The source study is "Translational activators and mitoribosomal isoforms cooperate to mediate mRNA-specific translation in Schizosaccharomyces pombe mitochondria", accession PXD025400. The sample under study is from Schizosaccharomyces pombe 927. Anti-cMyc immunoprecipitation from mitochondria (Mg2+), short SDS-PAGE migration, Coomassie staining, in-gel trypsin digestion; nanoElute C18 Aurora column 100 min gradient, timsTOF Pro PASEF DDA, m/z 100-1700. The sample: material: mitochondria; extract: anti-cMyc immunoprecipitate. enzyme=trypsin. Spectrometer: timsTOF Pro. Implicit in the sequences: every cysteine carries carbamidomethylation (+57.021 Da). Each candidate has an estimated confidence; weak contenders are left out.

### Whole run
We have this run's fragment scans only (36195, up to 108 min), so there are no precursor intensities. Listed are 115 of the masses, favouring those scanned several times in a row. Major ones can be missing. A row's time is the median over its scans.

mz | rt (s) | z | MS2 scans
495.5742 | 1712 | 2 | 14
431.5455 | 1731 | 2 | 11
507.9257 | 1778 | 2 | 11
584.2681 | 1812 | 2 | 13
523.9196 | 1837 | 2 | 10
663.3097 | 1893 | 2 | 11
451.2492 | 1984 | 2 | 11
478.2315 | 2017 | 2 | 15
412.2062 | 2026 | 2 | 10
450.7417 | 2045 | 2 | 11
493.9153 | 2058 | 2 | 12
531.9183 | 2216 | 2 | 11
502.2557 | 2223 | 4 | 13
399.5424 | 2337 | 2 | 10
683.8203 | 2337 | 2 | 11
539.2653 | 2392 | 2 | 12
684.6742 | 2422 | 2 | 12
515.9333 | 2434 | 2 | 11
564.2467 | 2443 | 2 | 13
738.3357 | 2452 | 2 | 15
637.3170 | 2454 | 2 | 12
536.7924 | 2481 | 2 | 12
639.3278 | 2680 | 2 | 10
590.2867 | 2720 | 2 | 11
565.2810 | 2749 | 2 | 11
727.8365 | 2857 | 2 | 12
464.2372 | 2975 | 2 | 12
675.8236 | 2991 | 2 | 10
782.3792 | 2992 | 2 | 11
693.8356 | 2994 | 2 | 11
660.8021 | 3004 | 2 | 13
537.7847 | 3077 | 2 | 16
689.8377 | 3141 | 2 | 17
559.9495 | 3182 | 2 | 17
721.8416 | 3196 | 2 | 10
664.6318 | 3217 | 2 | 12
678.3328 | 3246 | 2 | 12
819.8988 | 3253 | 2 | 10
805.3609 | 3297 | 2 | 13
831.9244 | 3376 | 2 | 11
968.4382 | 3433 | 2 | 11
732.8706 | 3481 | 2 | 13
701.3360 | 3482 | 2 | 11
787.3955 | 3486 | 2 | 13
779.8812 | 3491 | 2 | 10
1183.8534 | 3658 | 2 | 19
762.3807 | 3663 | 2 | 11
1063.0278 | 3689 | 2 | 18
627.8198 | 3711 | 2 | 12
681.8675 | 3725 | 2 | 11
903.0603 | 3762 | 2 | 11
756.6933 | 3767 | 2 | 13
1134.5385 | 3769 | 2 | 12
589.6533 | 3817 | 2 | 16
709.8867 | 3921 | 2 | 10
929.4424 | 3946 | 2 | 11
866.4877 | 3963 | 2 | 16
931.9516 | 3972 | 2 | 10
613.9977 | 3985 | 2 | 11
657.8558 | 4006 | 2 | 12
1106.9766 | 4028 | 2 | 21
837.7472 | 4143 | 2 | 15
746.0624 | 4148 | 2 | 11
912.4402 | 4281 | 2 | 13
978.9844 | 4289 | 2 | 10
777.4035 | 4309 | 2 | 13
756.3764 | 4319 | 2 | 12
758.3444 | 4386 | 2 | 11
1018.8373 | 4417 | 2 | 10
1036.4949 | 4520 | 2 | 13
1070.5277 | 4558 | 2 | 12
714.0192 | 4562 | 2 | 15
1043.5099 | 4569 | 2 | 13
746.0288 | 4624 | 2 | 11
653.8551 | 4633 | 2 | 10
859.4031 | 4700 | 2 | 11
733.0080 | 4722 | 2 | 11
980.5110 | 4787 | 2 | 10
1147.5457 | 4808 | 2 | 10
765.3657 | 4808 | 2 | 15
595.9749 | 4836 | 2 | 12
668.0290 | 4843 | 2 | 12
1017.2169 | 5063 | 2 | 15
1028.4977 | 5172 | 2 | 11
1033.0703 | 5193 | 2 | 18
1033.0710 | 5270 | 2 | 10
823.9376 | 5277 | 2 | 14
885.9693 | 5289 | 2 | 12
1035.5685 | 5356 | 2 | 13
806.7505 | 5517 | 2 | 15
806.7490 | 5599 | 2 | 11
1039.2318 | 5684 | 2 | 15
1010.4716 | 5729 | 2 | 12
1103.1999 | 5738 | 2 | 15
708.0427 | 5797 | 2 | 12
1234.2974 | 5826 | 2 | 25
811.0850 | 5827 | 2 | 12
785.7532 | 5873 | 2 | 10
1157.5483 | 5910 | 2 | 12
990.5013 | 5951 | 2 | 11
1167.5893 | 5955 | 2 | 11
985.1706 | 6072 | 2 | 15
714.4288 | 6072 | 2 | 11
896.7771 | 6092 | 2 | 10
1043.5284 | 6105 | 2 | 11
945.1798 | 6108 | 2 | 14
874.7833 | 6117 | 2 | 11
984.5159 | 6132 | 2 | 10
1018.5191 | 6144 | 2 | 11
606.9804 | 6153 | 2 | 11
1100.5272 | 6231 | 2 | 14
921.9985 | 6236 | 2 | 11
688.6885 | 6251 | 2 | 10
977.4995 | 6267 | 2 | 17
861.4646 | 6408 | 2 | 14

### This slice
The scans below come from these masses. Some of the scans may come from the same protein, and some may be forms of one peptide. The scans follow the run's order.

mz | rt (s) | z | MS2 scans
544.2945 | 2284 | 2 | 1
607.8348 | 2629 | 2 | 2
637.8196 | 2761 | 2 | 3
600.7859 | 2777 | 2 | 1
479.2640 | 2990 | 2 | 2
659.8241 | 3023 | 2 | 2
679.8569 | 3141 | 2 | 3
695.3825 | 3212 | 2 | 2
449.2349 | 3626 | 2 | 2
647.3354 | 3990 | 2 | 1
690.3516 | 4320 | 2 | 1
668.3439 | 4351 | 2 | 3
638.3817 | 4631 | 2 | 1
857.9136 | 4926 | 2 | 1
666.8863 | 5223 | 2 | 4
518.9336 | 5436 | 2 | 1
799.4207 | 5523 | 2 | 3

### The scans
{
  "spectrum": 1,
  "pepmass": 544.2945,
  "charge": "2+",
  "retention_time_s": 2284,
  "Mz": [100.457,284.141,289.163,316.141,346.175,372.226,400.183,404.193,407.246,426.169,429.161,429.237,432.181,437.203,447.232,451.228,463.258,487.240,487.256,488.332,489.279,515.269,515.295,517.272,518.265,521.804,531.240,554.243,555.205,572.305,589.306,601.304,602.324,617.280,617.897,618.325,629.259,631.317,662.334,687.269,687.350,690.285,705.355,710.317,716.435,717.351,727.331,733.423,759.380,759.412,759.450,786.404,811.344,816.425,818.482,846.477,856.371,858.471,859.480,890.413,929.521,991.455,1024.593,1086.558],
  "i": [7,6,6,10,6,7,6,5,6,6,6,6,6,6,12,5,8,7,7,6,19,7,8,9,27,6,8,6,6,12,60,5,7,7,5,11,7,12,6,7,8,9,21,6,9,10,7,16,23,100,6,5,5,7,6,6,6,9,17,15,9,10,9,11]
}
Fragment annotation:
- y2, 289.163
- y4, 447.232
- y5, 518.265
- y6, 589.306
- y8, 759.412
- y9, 858.471
- y10, 929.521
Best hit: GTAVGLAASANR
Probability: 99%

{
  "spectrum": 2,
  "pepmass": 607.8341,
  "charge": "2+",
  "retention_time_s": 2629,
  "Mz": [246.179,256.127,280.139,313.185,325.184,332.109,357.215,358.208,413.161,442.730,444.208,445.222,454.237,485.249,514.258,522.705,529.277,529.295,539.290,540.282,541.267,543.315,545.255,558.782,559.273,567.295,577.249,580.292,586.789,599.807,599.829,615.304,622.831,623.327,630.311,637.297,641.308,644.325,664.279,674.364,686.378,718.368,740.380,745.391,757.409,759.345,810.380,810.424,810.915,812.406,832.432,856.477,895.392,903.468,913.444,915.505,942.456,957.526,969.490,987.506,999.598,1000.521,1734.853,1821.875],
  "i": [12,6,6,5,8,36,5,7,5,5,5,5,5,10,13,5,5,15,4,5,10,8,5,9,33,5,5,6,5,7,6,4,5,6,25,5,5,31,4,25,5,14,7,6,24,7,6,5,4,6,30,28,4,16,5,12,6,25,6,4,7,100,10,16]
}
Fragment annotation:
- y2, 246.179
- b9²⁺, 485.249
- y5, 529.295
- y10²⁺, 543.315
- y6, 644.325
- b6, 686.378
- b7-NH3, 740.380
- b7, 757.409
- y8, 856.477
- y9, 957.526
- b9, 969.490
Best hit: EKTVLDAPDVK
Probability: 99%
Probable second peptide in the scan: SKPASAWEAIR, 2+, precursor 608.33. Ions: b3 313.185, y5 674.364, y7 832.432, y8 903.468, y9 1000.521

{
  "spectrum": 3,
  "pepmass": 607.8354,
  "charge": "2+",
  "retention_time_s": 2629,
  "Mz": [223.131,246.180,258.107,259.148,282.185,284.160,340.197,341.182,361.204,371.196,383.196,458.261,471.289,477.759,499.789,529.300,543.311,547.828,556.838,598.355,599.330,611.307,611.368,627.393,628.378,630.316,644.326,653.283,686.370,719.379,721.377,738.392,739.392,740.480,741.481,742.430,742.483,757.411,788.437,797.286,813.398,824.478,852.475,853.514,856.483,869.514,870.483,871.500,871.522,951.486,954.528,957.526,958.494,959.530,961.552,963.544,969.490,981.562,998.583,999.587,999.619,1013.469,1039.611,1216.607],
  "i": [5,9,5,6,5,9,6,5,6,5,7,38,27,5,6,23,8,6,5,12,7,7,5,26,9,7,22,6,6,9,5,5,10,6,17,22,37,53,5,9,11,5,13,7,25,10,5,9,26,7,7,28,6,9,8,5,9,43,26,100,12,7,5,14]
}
The same precursor as scan 2 and at about the same time. Shared peaks include that scan's b7, b9, y2, y5, y6, y8, y9 and y10²⁺.
Fragment annotation:
- y2, 246.180
- b3-H2O, 341.182
- y3, 361.204
- b4, 458.261
- y5, 529.300
- y10²⁺, 543.311
- parent-NH3²⁺, 599.330
- y6, 644.326
- b6, 686.370
- b7-H2O, 739.392
- b7, 757.411
- y8, 856.483
- b9-H2O, 951.486
- y9, 957.526
- b9, 969.490
Best hit: EKTVLDAPDVK
Probability: 99%

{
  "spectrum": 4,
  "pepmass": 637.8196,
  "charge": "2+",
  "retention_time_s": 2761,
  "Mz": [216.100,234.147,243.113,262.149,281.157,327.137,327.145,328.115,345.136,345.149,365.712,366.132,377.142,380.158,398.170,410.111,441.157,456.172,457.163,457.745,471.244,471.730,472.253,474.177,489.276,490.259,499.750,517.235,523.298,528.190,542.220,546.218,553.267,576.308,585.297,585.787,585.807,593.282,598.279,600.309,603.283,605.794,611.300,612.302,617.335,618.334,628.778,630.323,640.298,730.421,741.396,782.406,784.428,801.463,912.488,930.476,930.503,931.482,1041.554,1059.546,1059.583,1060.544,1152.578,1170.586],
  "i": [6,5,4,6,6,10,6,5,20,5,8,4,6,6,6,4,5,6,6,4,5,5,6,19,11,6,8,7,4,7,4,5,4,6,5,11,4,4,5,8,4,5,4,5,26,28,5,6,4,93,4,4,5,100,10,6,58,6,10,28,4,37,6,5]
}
Fragment annotation:
- b2, 216.100
- y2, 262.149
- b3-NH3, 328.115
- b3, 345.136
- y6²⁺, 365.712
- b4-H2O, 456.172
- b4-NH3, 457.163
- y4-NH3, 472.253
- b4, 474.177
- y4, 489.276
- b5-NH3, 528.190
- y10-H2O²⁺, 585.297
- y10-NH3²⁺, 585.787
- y5-NH3, 600.309
- y5, 617.335
- b6-H2O, 640.298
- y6, 730.421
- y7-NH3, 784.428
- y7, 801.463
- y8-H2O, 912.488
- y8, 930.503
- y9, 1059.546
- y9 iso1, 1060.544
- y10-NH3, 1170.586
Best hit: SQEEALQNLSR
Probability: 99%

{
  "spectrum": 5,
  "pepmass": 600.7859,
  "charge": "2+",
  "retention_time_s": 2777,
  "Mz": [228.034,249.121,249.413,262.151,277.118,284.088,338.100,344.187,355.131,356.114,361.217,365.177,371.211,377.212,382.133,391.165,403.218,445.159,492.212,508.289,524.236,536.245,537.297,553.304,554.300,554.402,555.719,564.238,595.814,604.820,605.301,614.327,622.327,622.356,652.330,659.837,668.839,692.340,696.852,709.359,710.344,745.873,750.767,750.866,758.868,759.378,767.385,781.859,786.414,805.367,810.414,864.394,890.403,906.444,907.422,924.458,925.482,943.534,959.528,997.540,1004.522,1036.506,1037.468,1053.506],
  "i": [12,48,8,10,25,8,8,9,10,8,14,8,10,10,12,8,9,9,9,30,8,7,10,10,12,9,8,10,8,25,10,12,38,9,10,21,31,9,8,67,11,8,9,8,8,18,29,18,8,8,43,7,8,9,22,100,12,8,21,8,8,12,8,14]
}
Fragment annotation:
- a2, 249.121
- y2, 262.151
- b2, 277.118
- y3-NH3, 344.187
- y3, 361.217
- b3, 391.165
- b4, 492.212
- y4, 508.289
- y5-NH3, 605.301
- y5, 622.327
- y6-NH3, 692.340
- y6, 709.359
- y7, 810.414
- y8-H2O, 906.444
- y8-NH3, 907.422
- y8, 924.458
- y9, 1053.506
Best hit: FENTSNFVSR
Probability: 99%

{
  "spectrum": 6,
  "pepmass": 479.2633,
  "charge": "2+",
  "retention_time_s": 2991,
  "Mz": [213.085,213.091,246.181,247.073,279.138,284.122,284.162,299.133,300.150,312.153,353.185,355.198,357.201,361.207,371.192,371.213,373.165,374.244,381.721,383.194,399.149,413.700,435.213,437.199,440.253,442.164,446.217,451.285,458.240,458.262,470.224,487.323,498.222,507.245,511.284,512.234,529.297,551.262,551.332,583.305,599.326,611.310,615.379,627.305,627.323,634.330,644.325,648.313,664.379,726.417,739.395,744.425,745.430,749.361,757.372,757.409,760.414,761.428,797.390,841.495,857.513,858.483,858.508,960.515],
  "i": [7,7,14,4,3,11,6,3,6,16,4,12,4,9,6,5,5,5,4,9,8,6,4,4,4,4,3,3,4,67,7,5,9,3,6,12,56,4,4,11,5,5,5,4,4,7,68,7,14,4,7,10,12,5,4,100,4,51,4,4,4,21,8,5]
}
Against scan 2, this peptide measures about 257.14 Da lighter. Shared peaks include scan 2's y2, y5 and y6.
Fragment annotation:
- internal-PD, 213.085
- y2, 246.181
- internal-DAP, 284.122
- internal-PDV, 312.153
- y3, 361.207
- internal-APDV, 383.194
- internal-DAPD, 399.149
- y4-H2O, 440.253
- y4, 458.262
- y5-H2O, 511.284
- y5, 529.297
- y6-NH3, 627.305
- y6, 644.325
- y7-H2O, 739.395
- y7, 757.409
Best hit: TVLDAPDVK
Probability: 99%

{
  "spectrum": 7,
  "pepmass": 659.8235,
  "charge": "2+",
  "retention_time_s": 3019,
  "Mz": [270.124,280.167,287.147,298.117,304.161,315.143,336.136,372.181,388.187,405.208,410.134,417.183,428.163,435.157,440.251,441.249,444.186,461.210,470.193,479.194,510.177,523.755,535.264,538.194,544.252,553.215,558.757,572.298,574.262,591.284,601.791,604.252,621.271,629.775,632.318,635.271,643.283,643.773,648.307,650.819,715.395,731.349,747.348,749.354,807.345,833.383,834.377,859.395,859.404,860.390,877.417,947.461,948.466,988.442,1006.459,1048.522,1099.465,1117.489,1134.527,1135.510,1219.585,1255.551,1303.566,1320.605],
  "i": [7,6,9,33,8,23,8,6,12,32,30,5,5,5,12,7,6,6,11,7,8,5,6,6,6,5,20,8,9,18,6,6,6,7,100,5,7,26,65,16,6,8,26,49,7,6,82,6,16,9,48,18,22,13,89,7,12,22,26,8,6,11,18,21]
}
Fragment annotation:
- b4, 372.181
- y4, 535.264
- b6, 572.298
- y5, 632.318
- parent-H2O²⁺, 650.819
- y6, 747.348
- y7, 834.377
- y8, 947.461
- y9, 1048.522
- y11, 1219.585
Best hit: VGNTLSDPCSLR
Probability: 99%
Probable second peptide in the scan: WQEQTGWTER, 2+, precursor 660.80. Ions: y2 304.161, b2 315.143, y3 405.208, b3 444.186, y4 591.284, y5 648.307, y6 749.354, y7 877.417, y8 1006.459

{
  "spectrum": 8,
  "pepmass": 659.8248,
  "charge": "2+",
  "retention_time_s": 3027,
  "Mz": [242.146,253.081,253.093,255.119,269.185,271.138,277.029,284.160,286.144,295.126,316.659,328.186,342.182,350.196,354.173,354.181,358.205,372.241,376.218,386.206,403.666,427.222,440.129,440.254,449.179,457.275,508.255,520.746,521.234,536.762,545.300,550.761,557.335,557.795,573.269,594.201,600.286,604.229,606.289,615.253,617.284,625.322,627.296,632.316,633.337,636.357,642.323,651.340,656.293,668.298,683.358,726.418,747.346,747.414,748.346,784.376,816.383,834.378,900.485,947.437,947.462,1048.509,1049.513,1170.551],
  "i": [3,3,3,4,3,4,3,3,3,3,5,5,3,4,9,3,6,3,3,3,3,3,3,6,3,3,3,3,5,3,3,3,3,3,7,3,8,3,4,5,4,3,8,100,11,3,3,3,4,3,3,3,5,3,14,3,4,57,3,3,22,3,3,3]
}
Same precursor as scan 7 and at about the same time. Shared peaks include scan 7's y5, y6, y7, y8 and y9.
Fragment annotation:
- b3, 271.138
- b4-H2O, 354.181
- y3-NH3, 358.205
- internal-GNTL, 386.206
- y10-NH3²⁺, 573.269
- y5, 632.316
- y6, 747.346
- b8, 784.376
- y7, 834.378
- y8, 947.462
- y9, 1048.509
- y9 iso1, 1049.513
Best hit: VGNTLSDPCSLR
Probability: 99%

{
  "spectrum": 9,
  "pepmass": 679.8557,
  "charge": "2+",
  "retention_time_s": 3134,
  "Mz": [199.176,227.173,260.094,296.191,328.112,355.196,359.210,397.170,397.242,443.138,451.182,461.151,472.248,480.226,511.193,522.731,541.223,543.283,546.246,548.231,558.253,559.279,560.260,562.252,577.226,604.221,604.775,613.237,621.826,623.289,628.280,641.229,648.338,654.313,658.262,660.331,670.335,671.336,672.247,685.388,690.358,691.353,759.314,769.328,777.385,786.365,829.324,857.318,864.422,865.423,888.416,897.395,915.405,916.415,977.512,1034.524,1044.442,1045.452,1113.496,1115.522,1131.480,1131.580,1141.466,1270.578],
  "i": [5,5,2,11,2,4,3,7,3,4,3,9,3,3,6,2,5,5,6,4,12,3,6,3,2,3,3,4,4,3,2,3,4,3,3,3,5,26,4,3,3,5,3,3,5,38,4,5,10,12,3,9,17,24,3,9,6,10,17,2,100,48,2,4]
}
Fragment annotation:
- internal-PGIS, 355.196
- y4, 472.248
- y5, 543.283
- parent-NH3²⁺, 671.336
- y6, 690.358
- y7, 777.385
- y8, 864.422
- y9, 977.512
- y10, 1034.524
- y11, 1131.580
Best hit: VQPGISSFANNPK
Probability: 99%

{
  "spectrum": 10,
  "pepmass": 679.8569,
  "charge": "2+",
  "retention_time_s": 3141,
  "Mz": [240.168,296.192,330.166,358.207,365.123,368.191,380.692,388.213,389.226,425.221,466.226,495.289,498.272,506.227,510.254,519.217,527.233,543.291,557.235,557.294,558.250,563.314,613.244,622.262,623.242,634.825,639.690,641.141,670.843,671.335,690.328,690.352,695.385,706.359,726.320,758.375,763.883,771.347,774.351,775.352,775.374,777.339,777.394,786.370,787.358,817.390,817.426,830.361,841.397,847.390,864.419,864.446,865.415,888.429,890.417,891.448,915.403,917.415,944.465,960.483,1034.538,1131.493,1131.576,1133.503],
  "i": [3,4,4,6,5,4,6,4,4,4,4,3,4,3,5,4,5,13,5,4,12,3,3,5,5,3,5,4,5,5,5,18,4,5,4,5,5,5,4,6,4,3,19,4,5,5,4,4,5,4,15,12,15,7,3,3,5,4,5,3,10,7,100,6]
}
The same precursor as scan 9 and at about the same time. Shared peaks include scan 9's y5, y6, y7, y8, y10 and y11.
Fragment annotation:
- y3, 358.207
- y7-NH3²⁺, 380.692
- b5, 495.289
- y5, 543.291
- y11-H2O²⁺, 557.294
- parent-H2O²⁺, 670.843
- parent-NH3²⁺, 671.335
- y6, 690.352
- y7, 777.394
- y8-NH3, 847.390
- y8, 864.419
- y8 iso1, 865.415
- y9-NH3, 960.483
- y10, 1034.538
- y11, 1131.576
Best hit: VQPGISSFANNPK
Probability: 99%

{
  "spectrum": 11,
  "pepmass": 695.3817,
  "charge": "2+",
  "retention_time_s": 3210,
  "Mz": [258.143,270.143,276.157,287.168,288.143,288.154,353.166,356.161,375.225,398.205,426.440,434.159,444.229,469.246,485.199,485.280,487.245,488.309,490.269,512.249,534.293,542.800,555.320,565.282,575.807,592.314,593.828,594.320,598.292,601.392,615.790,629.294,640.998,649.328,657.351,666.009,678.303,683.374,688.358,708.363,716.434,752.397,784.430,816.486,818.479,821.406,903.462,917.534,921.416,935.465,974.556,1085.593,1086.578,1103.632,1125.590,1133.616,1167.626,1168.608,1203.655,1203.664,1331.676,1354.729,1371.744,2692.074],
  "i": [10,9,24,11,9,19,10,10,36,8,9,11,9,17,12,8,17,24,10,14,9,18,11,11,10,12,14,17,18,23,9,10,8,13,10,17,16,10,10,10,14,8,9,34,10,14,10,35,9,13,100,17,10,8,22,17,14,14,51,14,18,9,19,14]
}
Fragment annotation:
- y2-H2O, 258.143
- b3-H2O, 270.143
- y2, 276.157
- b3, 288.154
- y3, 375.225
- b4-H2O, 398.205
- y4, 488.309
- y10-H2O²⁺, 542.800
- y11-NH3²⁺, 593.828
- y5, 601.392
- y7, 816.486
- y8, 917.534
- y9, 974.556
- y10-NH3, 1085.593
- y11, 1203.655
Best hit: SVTQGTTNLIVEK
Probability: 99%

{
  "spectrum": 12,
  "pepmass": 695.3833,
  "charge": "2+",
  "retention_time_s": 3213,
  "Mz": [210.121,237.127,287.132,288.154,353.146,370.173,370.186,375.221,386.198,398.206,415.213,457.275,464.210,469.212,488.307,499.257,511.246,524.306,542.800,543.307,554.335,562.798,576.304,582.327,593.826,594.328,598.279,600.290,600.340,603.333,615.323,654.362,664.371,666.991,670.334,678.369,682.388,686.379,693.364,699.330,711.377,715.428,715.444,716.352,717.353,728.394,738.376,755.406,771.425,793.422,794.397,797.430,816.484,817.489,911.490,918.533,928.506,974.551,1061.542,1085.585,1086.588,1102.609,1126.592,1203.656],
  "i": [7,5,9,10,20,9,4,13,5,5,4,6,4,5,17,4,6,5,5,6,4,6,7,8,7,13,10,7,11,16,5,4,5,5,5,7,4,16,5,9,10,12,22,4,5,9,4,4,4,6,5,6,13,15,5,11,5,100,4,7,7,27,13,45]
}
Same precursor as scan 11 and at about the same time. Recurring here: that scan's b3, y3, y4, y7, y9 and y11.
Fragment annotation:
- internal-TQG, 287.132
- b3, 288.154
- y3, 375.221
- b4-H2O, 398.206
- y4, 488.307
- y10-H2O²⁺, 542.800
- y10-H2O²⁺ iso1, 543.307
- y11-NH3²⁺, 593.826
- parent-H2O²⁺, 686.379
- y6, 715.428
- y7, 816.484
- y9, 974.551
- y10-NH3, 1085.585
- y10-NH3 iso1, 1086.588
- y10, 1102.609
- y11, 1203.656
Best hit: SVTQGTTNLIVEK
Probability: 99%

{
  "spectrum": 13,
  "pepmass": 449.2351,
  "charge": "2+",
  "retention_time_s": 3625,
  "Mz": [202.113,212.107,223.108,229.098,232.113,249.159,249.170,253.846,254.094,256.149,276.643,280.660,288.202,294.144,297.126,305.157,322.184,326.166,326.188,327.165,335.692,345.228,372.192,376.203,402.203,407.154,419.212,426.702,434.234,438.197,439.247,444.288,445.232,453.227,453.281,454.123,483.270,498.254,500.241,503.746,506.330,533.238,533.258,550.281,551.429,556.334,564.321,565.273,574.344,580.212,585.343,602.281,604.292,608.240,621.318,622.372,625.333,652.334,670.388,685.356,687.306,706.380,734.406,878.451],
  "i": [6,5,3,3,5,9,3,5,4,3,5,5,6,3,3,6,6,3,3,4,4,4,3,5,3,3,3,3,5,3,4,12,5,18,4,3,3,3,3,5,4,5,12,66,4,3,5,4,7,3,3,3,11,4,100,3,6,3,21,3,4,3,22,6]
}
Fragment annotation:
- a2, 249.159
- y2-NH3, 305.157
- y2, 322.184
- y3, 453.227
- y4-NH3, 533.258
- y4, 550.281
- y5-NH3, 604.292
- y5, 621.318
- y6, 734.406
Best hit: YIAPMFR
Probability: 99%

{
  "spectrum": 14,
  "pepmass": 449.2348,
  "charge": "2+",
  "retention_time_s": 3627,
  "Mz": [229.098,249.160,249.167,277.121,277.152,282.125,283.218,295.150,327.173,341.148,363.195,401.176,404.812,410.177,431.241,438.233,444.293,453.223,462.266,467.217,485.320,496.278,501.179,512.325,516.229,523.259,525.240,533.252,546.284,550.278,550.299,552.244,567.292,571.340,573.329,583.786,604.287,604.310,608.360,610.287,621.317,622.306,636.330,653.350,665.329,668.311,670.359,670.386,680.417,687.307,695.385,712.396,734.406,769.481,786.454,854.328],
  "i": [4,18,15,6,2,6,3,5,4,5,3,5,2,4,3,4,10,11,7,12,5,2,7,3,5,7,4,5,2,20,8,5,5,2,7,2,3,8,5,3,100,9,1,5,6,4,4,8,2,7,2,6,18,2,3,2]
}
Same precursor as scan 13 and at about the same time. Shared peaks include scan 13's y3, y4, y5 and y6.
Fragment annotation:
- internal-PM, 229.098
- a2, 249.160
- b2, 277.152
- y3, 453.223
- y4-NH3, 533.252
- y4, 550.278
- y5-NH3, 604.287
- y5, 621.317
- y6, 734.406
Best hit: YIAPMFR
Probability: 95%

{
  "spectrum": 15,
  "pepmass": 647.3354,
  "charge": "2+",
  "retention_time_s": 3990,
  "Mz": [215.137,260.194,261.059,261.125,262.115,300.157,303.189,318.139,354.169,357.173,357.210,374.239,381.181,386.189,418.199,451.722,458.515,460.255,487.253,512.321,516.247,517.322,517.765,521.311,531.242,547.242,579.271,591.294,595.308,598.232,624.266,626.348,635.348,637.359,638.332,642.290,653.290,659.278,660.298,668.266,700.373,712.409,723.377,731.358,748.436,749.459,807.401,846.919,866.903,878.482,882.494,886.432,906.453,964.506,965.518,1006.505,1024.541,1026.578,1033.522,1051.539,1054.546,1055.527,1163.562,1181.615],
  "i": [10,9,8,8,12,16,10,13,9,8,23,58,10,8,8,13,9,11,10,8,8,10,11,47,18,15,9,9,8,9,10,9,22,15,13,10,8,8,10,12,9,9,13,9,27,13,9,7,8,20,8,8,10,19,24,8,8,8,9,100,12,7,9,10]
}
Fragment annotation:
- a2, 215.137
- y2, 260.194
- internal-ELN, 357.173
- y3-NH3, 357.210
- y3, 374.239
- y9-NH3²⁺, 517.765
- y4, 521.311
- y5, 635.348
- parent-H2O²⁺, 638.332
- y6, 748.436
- y8, 964.506
- y9-H2O, 1033.522
- y9, 1051.539
- y10-NH3, 1163.562
Best hit: IESSELNFNLK
Probability: 99%

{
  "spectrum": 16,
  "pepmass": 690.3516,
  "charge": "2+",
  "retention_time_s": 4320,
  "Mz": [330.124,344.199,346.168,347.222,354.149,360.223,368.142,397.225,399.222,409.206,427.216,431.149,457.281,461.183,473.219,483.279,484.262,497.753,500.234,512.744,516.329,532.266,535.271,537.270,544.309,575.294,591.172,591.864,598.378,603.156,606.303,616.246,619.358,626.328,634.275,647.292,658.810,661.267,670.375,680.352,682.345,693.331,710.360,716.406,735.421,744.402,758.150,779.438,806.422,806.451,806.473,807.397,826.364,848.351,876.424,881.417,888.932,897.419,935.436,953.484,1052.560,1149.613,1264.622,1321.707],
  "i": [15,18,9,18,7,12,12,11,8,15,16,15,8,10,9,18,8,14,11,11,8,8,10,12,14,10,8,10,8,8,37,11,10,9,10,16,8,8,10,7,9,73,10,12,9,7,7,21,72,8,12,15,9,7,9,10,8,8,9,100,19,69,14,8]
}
Fragment annotation:
- internal-PVF, 344.199
- a4, 399.222
- b4-H2O, 409.206
- b4, 427.216
- internal-PVFL, 457.281
- y5, 535.271
- y6, 606.303
- y7, 693.331
- y8, 806.422
- y9, 953.484
- y10, 1052.560
- y11, 1149.613
Best hit: ETPVFLSATAGMR
Probability: 99%

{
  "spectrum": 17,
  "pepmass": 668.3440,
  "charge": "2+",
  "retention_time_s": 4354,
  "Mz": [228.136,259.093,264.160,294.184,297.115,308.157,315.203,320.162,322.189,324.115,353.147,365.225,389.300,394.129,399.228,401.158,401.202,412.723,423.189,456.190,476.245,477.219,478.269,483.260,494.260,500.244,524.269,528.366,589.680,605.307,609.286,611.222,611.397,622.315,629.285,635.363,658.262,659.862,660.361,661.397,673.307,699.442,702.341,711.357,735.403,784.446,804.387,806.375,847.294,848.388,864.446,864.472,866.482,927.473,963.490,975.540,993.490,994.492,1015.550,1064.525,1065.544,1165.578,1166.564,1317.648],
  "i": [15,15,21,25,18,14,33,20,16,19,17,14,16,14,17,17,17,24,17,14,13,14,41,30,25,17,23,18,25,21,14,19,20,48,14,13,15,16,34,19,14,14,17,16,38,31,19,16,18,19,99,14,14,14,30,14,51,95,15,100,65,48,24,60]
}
Fragment annotation:
- y2, 294.184
- y4, 494.260
- y5, 622.315
- y6, 735.403
- y7, 864.446
- y8, 993.490
- y9, 1064.525
- y10, 1165.578
Best hit: GLTAEEIQEAFK
Probability: 99%

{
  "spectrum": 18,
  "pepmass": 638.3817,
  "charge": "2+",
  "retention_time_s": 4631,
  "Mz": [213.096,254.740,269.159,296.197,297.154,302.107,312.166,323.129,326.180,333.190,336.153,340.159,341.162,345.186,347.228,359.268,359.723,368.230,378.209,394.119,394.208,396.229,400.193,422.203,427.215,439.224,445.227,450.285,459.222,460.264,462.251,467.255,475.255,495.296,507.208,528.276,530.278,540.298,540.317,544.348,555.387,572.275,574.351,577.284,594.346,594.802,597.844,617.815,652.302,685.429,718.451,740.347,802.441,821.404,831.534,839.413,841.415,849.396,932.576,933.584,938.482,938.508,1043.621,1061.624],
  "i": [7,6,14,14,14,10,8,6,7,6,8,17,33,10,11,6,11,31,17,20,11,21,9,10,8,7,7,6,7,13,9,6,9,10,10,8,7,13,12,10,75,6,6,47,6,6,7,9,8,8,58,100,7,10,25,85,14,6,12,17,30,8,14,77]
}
Fragment annotation:
- internal-PVV, 296.197
- y3, 359.268
- y6²⁺, 359.723
- b4-H2O, 427.215
- b4, 445.227
- internal-TIYP, 475.255
- b5-H2O, 540.298
- y5, 555.387
- y6, 718.451
- y7, 831.534
- y8, 932.576
- y9-H2O, 1043.621
- y9, 1061.624
Best hit: TIETIYPVVLK
Probability: 99%

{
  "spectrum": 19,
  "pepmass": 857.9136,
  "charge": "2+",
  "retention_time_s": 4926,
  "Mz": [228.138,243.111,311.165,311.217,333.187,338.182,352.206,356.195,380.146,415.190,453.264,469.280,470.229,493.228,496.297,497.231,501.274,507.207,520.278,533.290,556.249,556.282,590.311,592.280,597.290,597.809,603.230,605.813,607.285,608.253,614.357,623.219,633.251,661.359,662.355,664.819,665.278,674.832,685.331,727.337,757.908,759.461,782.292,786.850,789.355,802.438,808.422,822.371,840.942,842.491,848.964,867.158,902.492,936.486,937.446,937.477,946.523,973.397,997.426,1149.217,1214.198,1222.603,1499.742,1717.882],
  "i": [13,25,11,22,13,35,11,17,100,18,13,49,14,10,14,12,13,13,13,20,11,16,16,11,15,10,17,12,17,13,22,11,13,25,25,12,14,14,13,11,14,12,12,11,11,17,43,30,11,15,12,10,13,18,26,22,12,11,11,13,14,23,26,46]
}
Fragment annotation:
- b3, 380.146
- b4, 493.228
- internal-YDID, 507.207
- y5, 533.290
- y6, 590.311
- b5, 608.253
- y7, 661.359
- b6, 665.278
- y8, 808.422
- y9, 937.477
- y12, 1222.603
Best hit: TYDIDGIEFAGTGDLK
Probability: 99%

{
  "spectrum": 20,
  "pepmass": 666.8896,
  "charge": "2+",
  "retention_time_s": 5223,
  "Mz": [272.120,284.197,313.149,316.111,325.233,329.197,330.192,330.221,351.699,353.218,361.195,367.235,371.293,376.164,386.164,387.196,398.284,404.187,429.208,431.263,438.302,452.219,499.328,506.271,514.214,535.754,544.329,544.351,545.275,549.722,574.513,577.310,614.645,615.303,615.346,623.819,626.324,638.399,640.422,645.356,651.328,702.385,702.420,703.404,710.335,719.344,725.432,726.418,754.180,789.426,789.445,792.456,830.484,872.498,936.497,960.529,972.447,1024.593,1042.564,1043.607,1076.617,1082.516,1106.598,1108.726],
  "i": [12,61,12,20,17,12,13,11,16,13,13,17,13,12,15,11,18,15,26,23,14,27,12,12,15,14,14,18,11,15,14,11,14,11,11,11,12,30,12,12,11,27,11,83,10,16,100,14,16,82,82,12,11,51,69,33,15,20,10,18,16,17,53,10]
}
Fragment annotation:
- b3, 284.197
- y6²⁺, 351.699
- y3-NH3, 376.164
- internal-LGIF, 431.263
- y4, 506.271
- b5, 544.351
- y6-CH4SO, 638.399
- y6, 702.385
- y7-CH4SO, 725.432
- y7, 789.426
- y8-CH4SO, 872.498
- y8, 936.497
- y10, 1106.598
Best hit: ILGIFSPVIAM[Oxidation]R
Probability: 99%

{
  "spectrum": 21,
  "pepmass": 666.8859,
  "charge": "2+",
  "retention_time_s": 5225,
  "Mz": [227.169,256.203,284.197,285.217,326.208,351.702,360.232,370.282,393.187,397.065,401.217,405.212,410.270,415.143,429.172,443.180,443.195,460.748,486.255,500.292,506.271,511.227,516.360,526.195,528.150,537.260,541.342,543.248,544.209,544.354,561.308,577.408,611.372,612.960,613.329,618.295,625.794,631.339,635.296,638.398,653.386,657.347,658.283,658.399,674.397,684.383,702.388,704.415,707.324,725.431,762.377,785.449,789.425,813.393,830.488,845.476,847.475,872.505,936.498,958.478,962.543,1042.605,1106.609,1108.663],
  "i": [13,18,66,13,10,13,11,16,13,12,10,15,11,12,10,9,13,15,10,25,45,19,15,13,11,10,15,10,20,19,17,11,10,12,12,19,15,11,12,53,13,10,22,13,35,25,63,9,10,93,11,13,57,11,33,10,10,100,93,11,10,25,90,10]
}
The same precursor as scan 20 and at about the same time. The peaks in common include scan 20's b3, b5, y4, y6, y6²⁺, y7, y8 and y10.
Fragment annotation:
- a3, 256.203
- b3, 284.197
- y6²⁺, 351.702
- y3, 393.187
- internal-GIFS, 405.212
- y4, 506.271
- y5-CH4SO, 541.342
- b5, 544.354
- y6-CH4SO, 638.398
- y6, 702.388
- y7-CH4SO, 725.431
- y7, 789.425
- y8-CH4SO, 872.505
- y8, 936.498
- y10-CH4SO, 1042.605
- y10, 1106.609
Best hit: ILGIFSPVIAM[Oxidation]R
Probability: 99%

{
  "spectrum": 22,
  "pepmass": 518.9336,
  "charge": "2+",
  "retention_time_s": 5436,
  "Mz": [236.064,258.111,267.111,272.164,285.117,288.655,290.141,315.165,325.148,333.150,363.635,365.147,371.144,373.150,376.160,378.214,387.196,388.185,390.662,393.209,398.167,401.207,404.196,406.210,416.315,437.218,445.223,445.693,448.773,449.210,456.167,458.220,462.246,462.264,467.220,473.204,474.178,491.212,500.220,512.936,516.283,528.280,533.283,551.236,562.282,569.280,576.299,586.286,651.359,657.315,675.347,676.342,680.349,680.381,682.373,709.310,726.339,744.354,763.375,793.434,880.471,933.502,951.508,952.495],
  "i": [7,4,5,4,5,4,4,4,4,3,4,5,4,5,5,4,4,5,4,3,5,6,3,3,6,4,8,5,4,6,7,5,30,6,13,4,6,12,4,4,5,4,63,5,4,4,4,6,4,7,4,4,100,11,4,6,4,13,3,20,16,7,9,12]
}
Fragment annotation: -
Best hit: none found

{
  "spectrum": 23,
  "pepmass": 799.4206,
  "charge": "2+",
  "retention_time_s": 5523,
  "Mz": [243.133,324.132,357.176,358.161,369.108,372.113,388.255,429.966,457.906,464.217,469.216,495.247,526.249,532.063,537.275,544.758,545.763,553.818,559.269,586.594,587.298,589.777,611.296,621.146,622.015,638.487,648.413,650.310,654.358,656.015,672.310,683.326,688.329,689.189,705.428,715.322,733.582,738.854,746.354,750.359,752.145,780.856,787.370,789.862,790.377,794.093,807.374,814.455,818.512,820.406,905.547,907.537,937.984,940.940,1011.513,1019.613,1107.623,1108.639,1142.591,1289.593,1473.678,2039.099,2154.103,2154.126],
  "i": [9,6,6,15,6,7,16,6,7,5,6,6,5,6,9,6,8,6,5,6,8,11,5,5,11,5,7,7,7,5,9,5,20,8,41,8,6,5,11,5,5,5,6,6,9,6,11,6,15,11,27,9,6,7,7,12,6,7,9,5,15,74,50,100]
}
Fragment annotation: -
Best hit: unidentified

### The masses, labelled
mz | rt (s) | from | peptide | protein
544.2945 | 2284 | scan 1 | GTAVGLAASANR | SPAPB1E7.08c
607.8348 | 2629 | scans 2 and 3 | EKTVLDAPDVK | pex14
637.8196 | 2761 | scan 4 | SQEEALQNLSR | pex14
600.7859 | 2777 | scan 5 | FENTSNFVSR | pex14
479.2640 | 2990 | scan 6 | TVLDAPDVK | pex14
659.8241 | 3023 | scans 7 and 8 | VGNTLSDPCSLR | ynd1
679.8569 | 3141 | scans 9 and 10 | VQPGISSFANNPK | ynd1
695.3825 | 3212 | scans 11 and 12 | SVTQGTTNLIVEK | SPAPB1E7.08c
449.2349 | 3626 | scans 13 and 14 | YIAPMFR | pex14
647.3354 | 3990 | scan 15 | IESSELNFNLK | mor2
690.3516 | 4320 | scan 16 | ETPVFLSATAGMR | ynd1
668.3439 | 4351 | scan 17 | GLTAEEIQEAFK | pex14
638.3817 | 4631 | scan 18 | TIETIYPVVLK | mor2
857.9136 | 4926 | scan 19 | TYDIDGIEFAGTGDLK | ynd1
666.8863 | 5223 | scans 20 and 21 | ILGIFSPVIAM[Oxidation]R | SPAPB1E7.08c
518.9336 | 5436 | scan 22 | unassigned | -
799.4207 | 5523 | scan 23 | unassigned | -

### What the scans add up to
- Scans 1, 11, 12, 20 and 21: 3 peptides of Uncharacterized MFS-type transporter PB1E7.08c (SPAPB1E7.08c, Q9C101). These scans cover residues 334-346 and 495-518 of its 554 residues.
- Scans 2, 3, 4, 5, 6, 13, 14 and 17: 6 peptides of Peroxisomal membrane protein pex14 (pex14, O60065). These scans cover residues 15-25, 34-45, 58-67, 93-99 and 195-205 of its 286 residues.
- Scans 7, 8, 9, 10, 16 and 19: 4 peptides of Golgi apyrase (ynd1, Q9USP2). These scans cover residues 55-67, 92-104, 242-253 and 256-271 of its 572 residues.
- Scans 15 and 18: 2 peptides of Cell polarity protein mor2 (mor2, Q9HDV6). These scans cover residues 303-313 and 810-820 of its 2196 residues.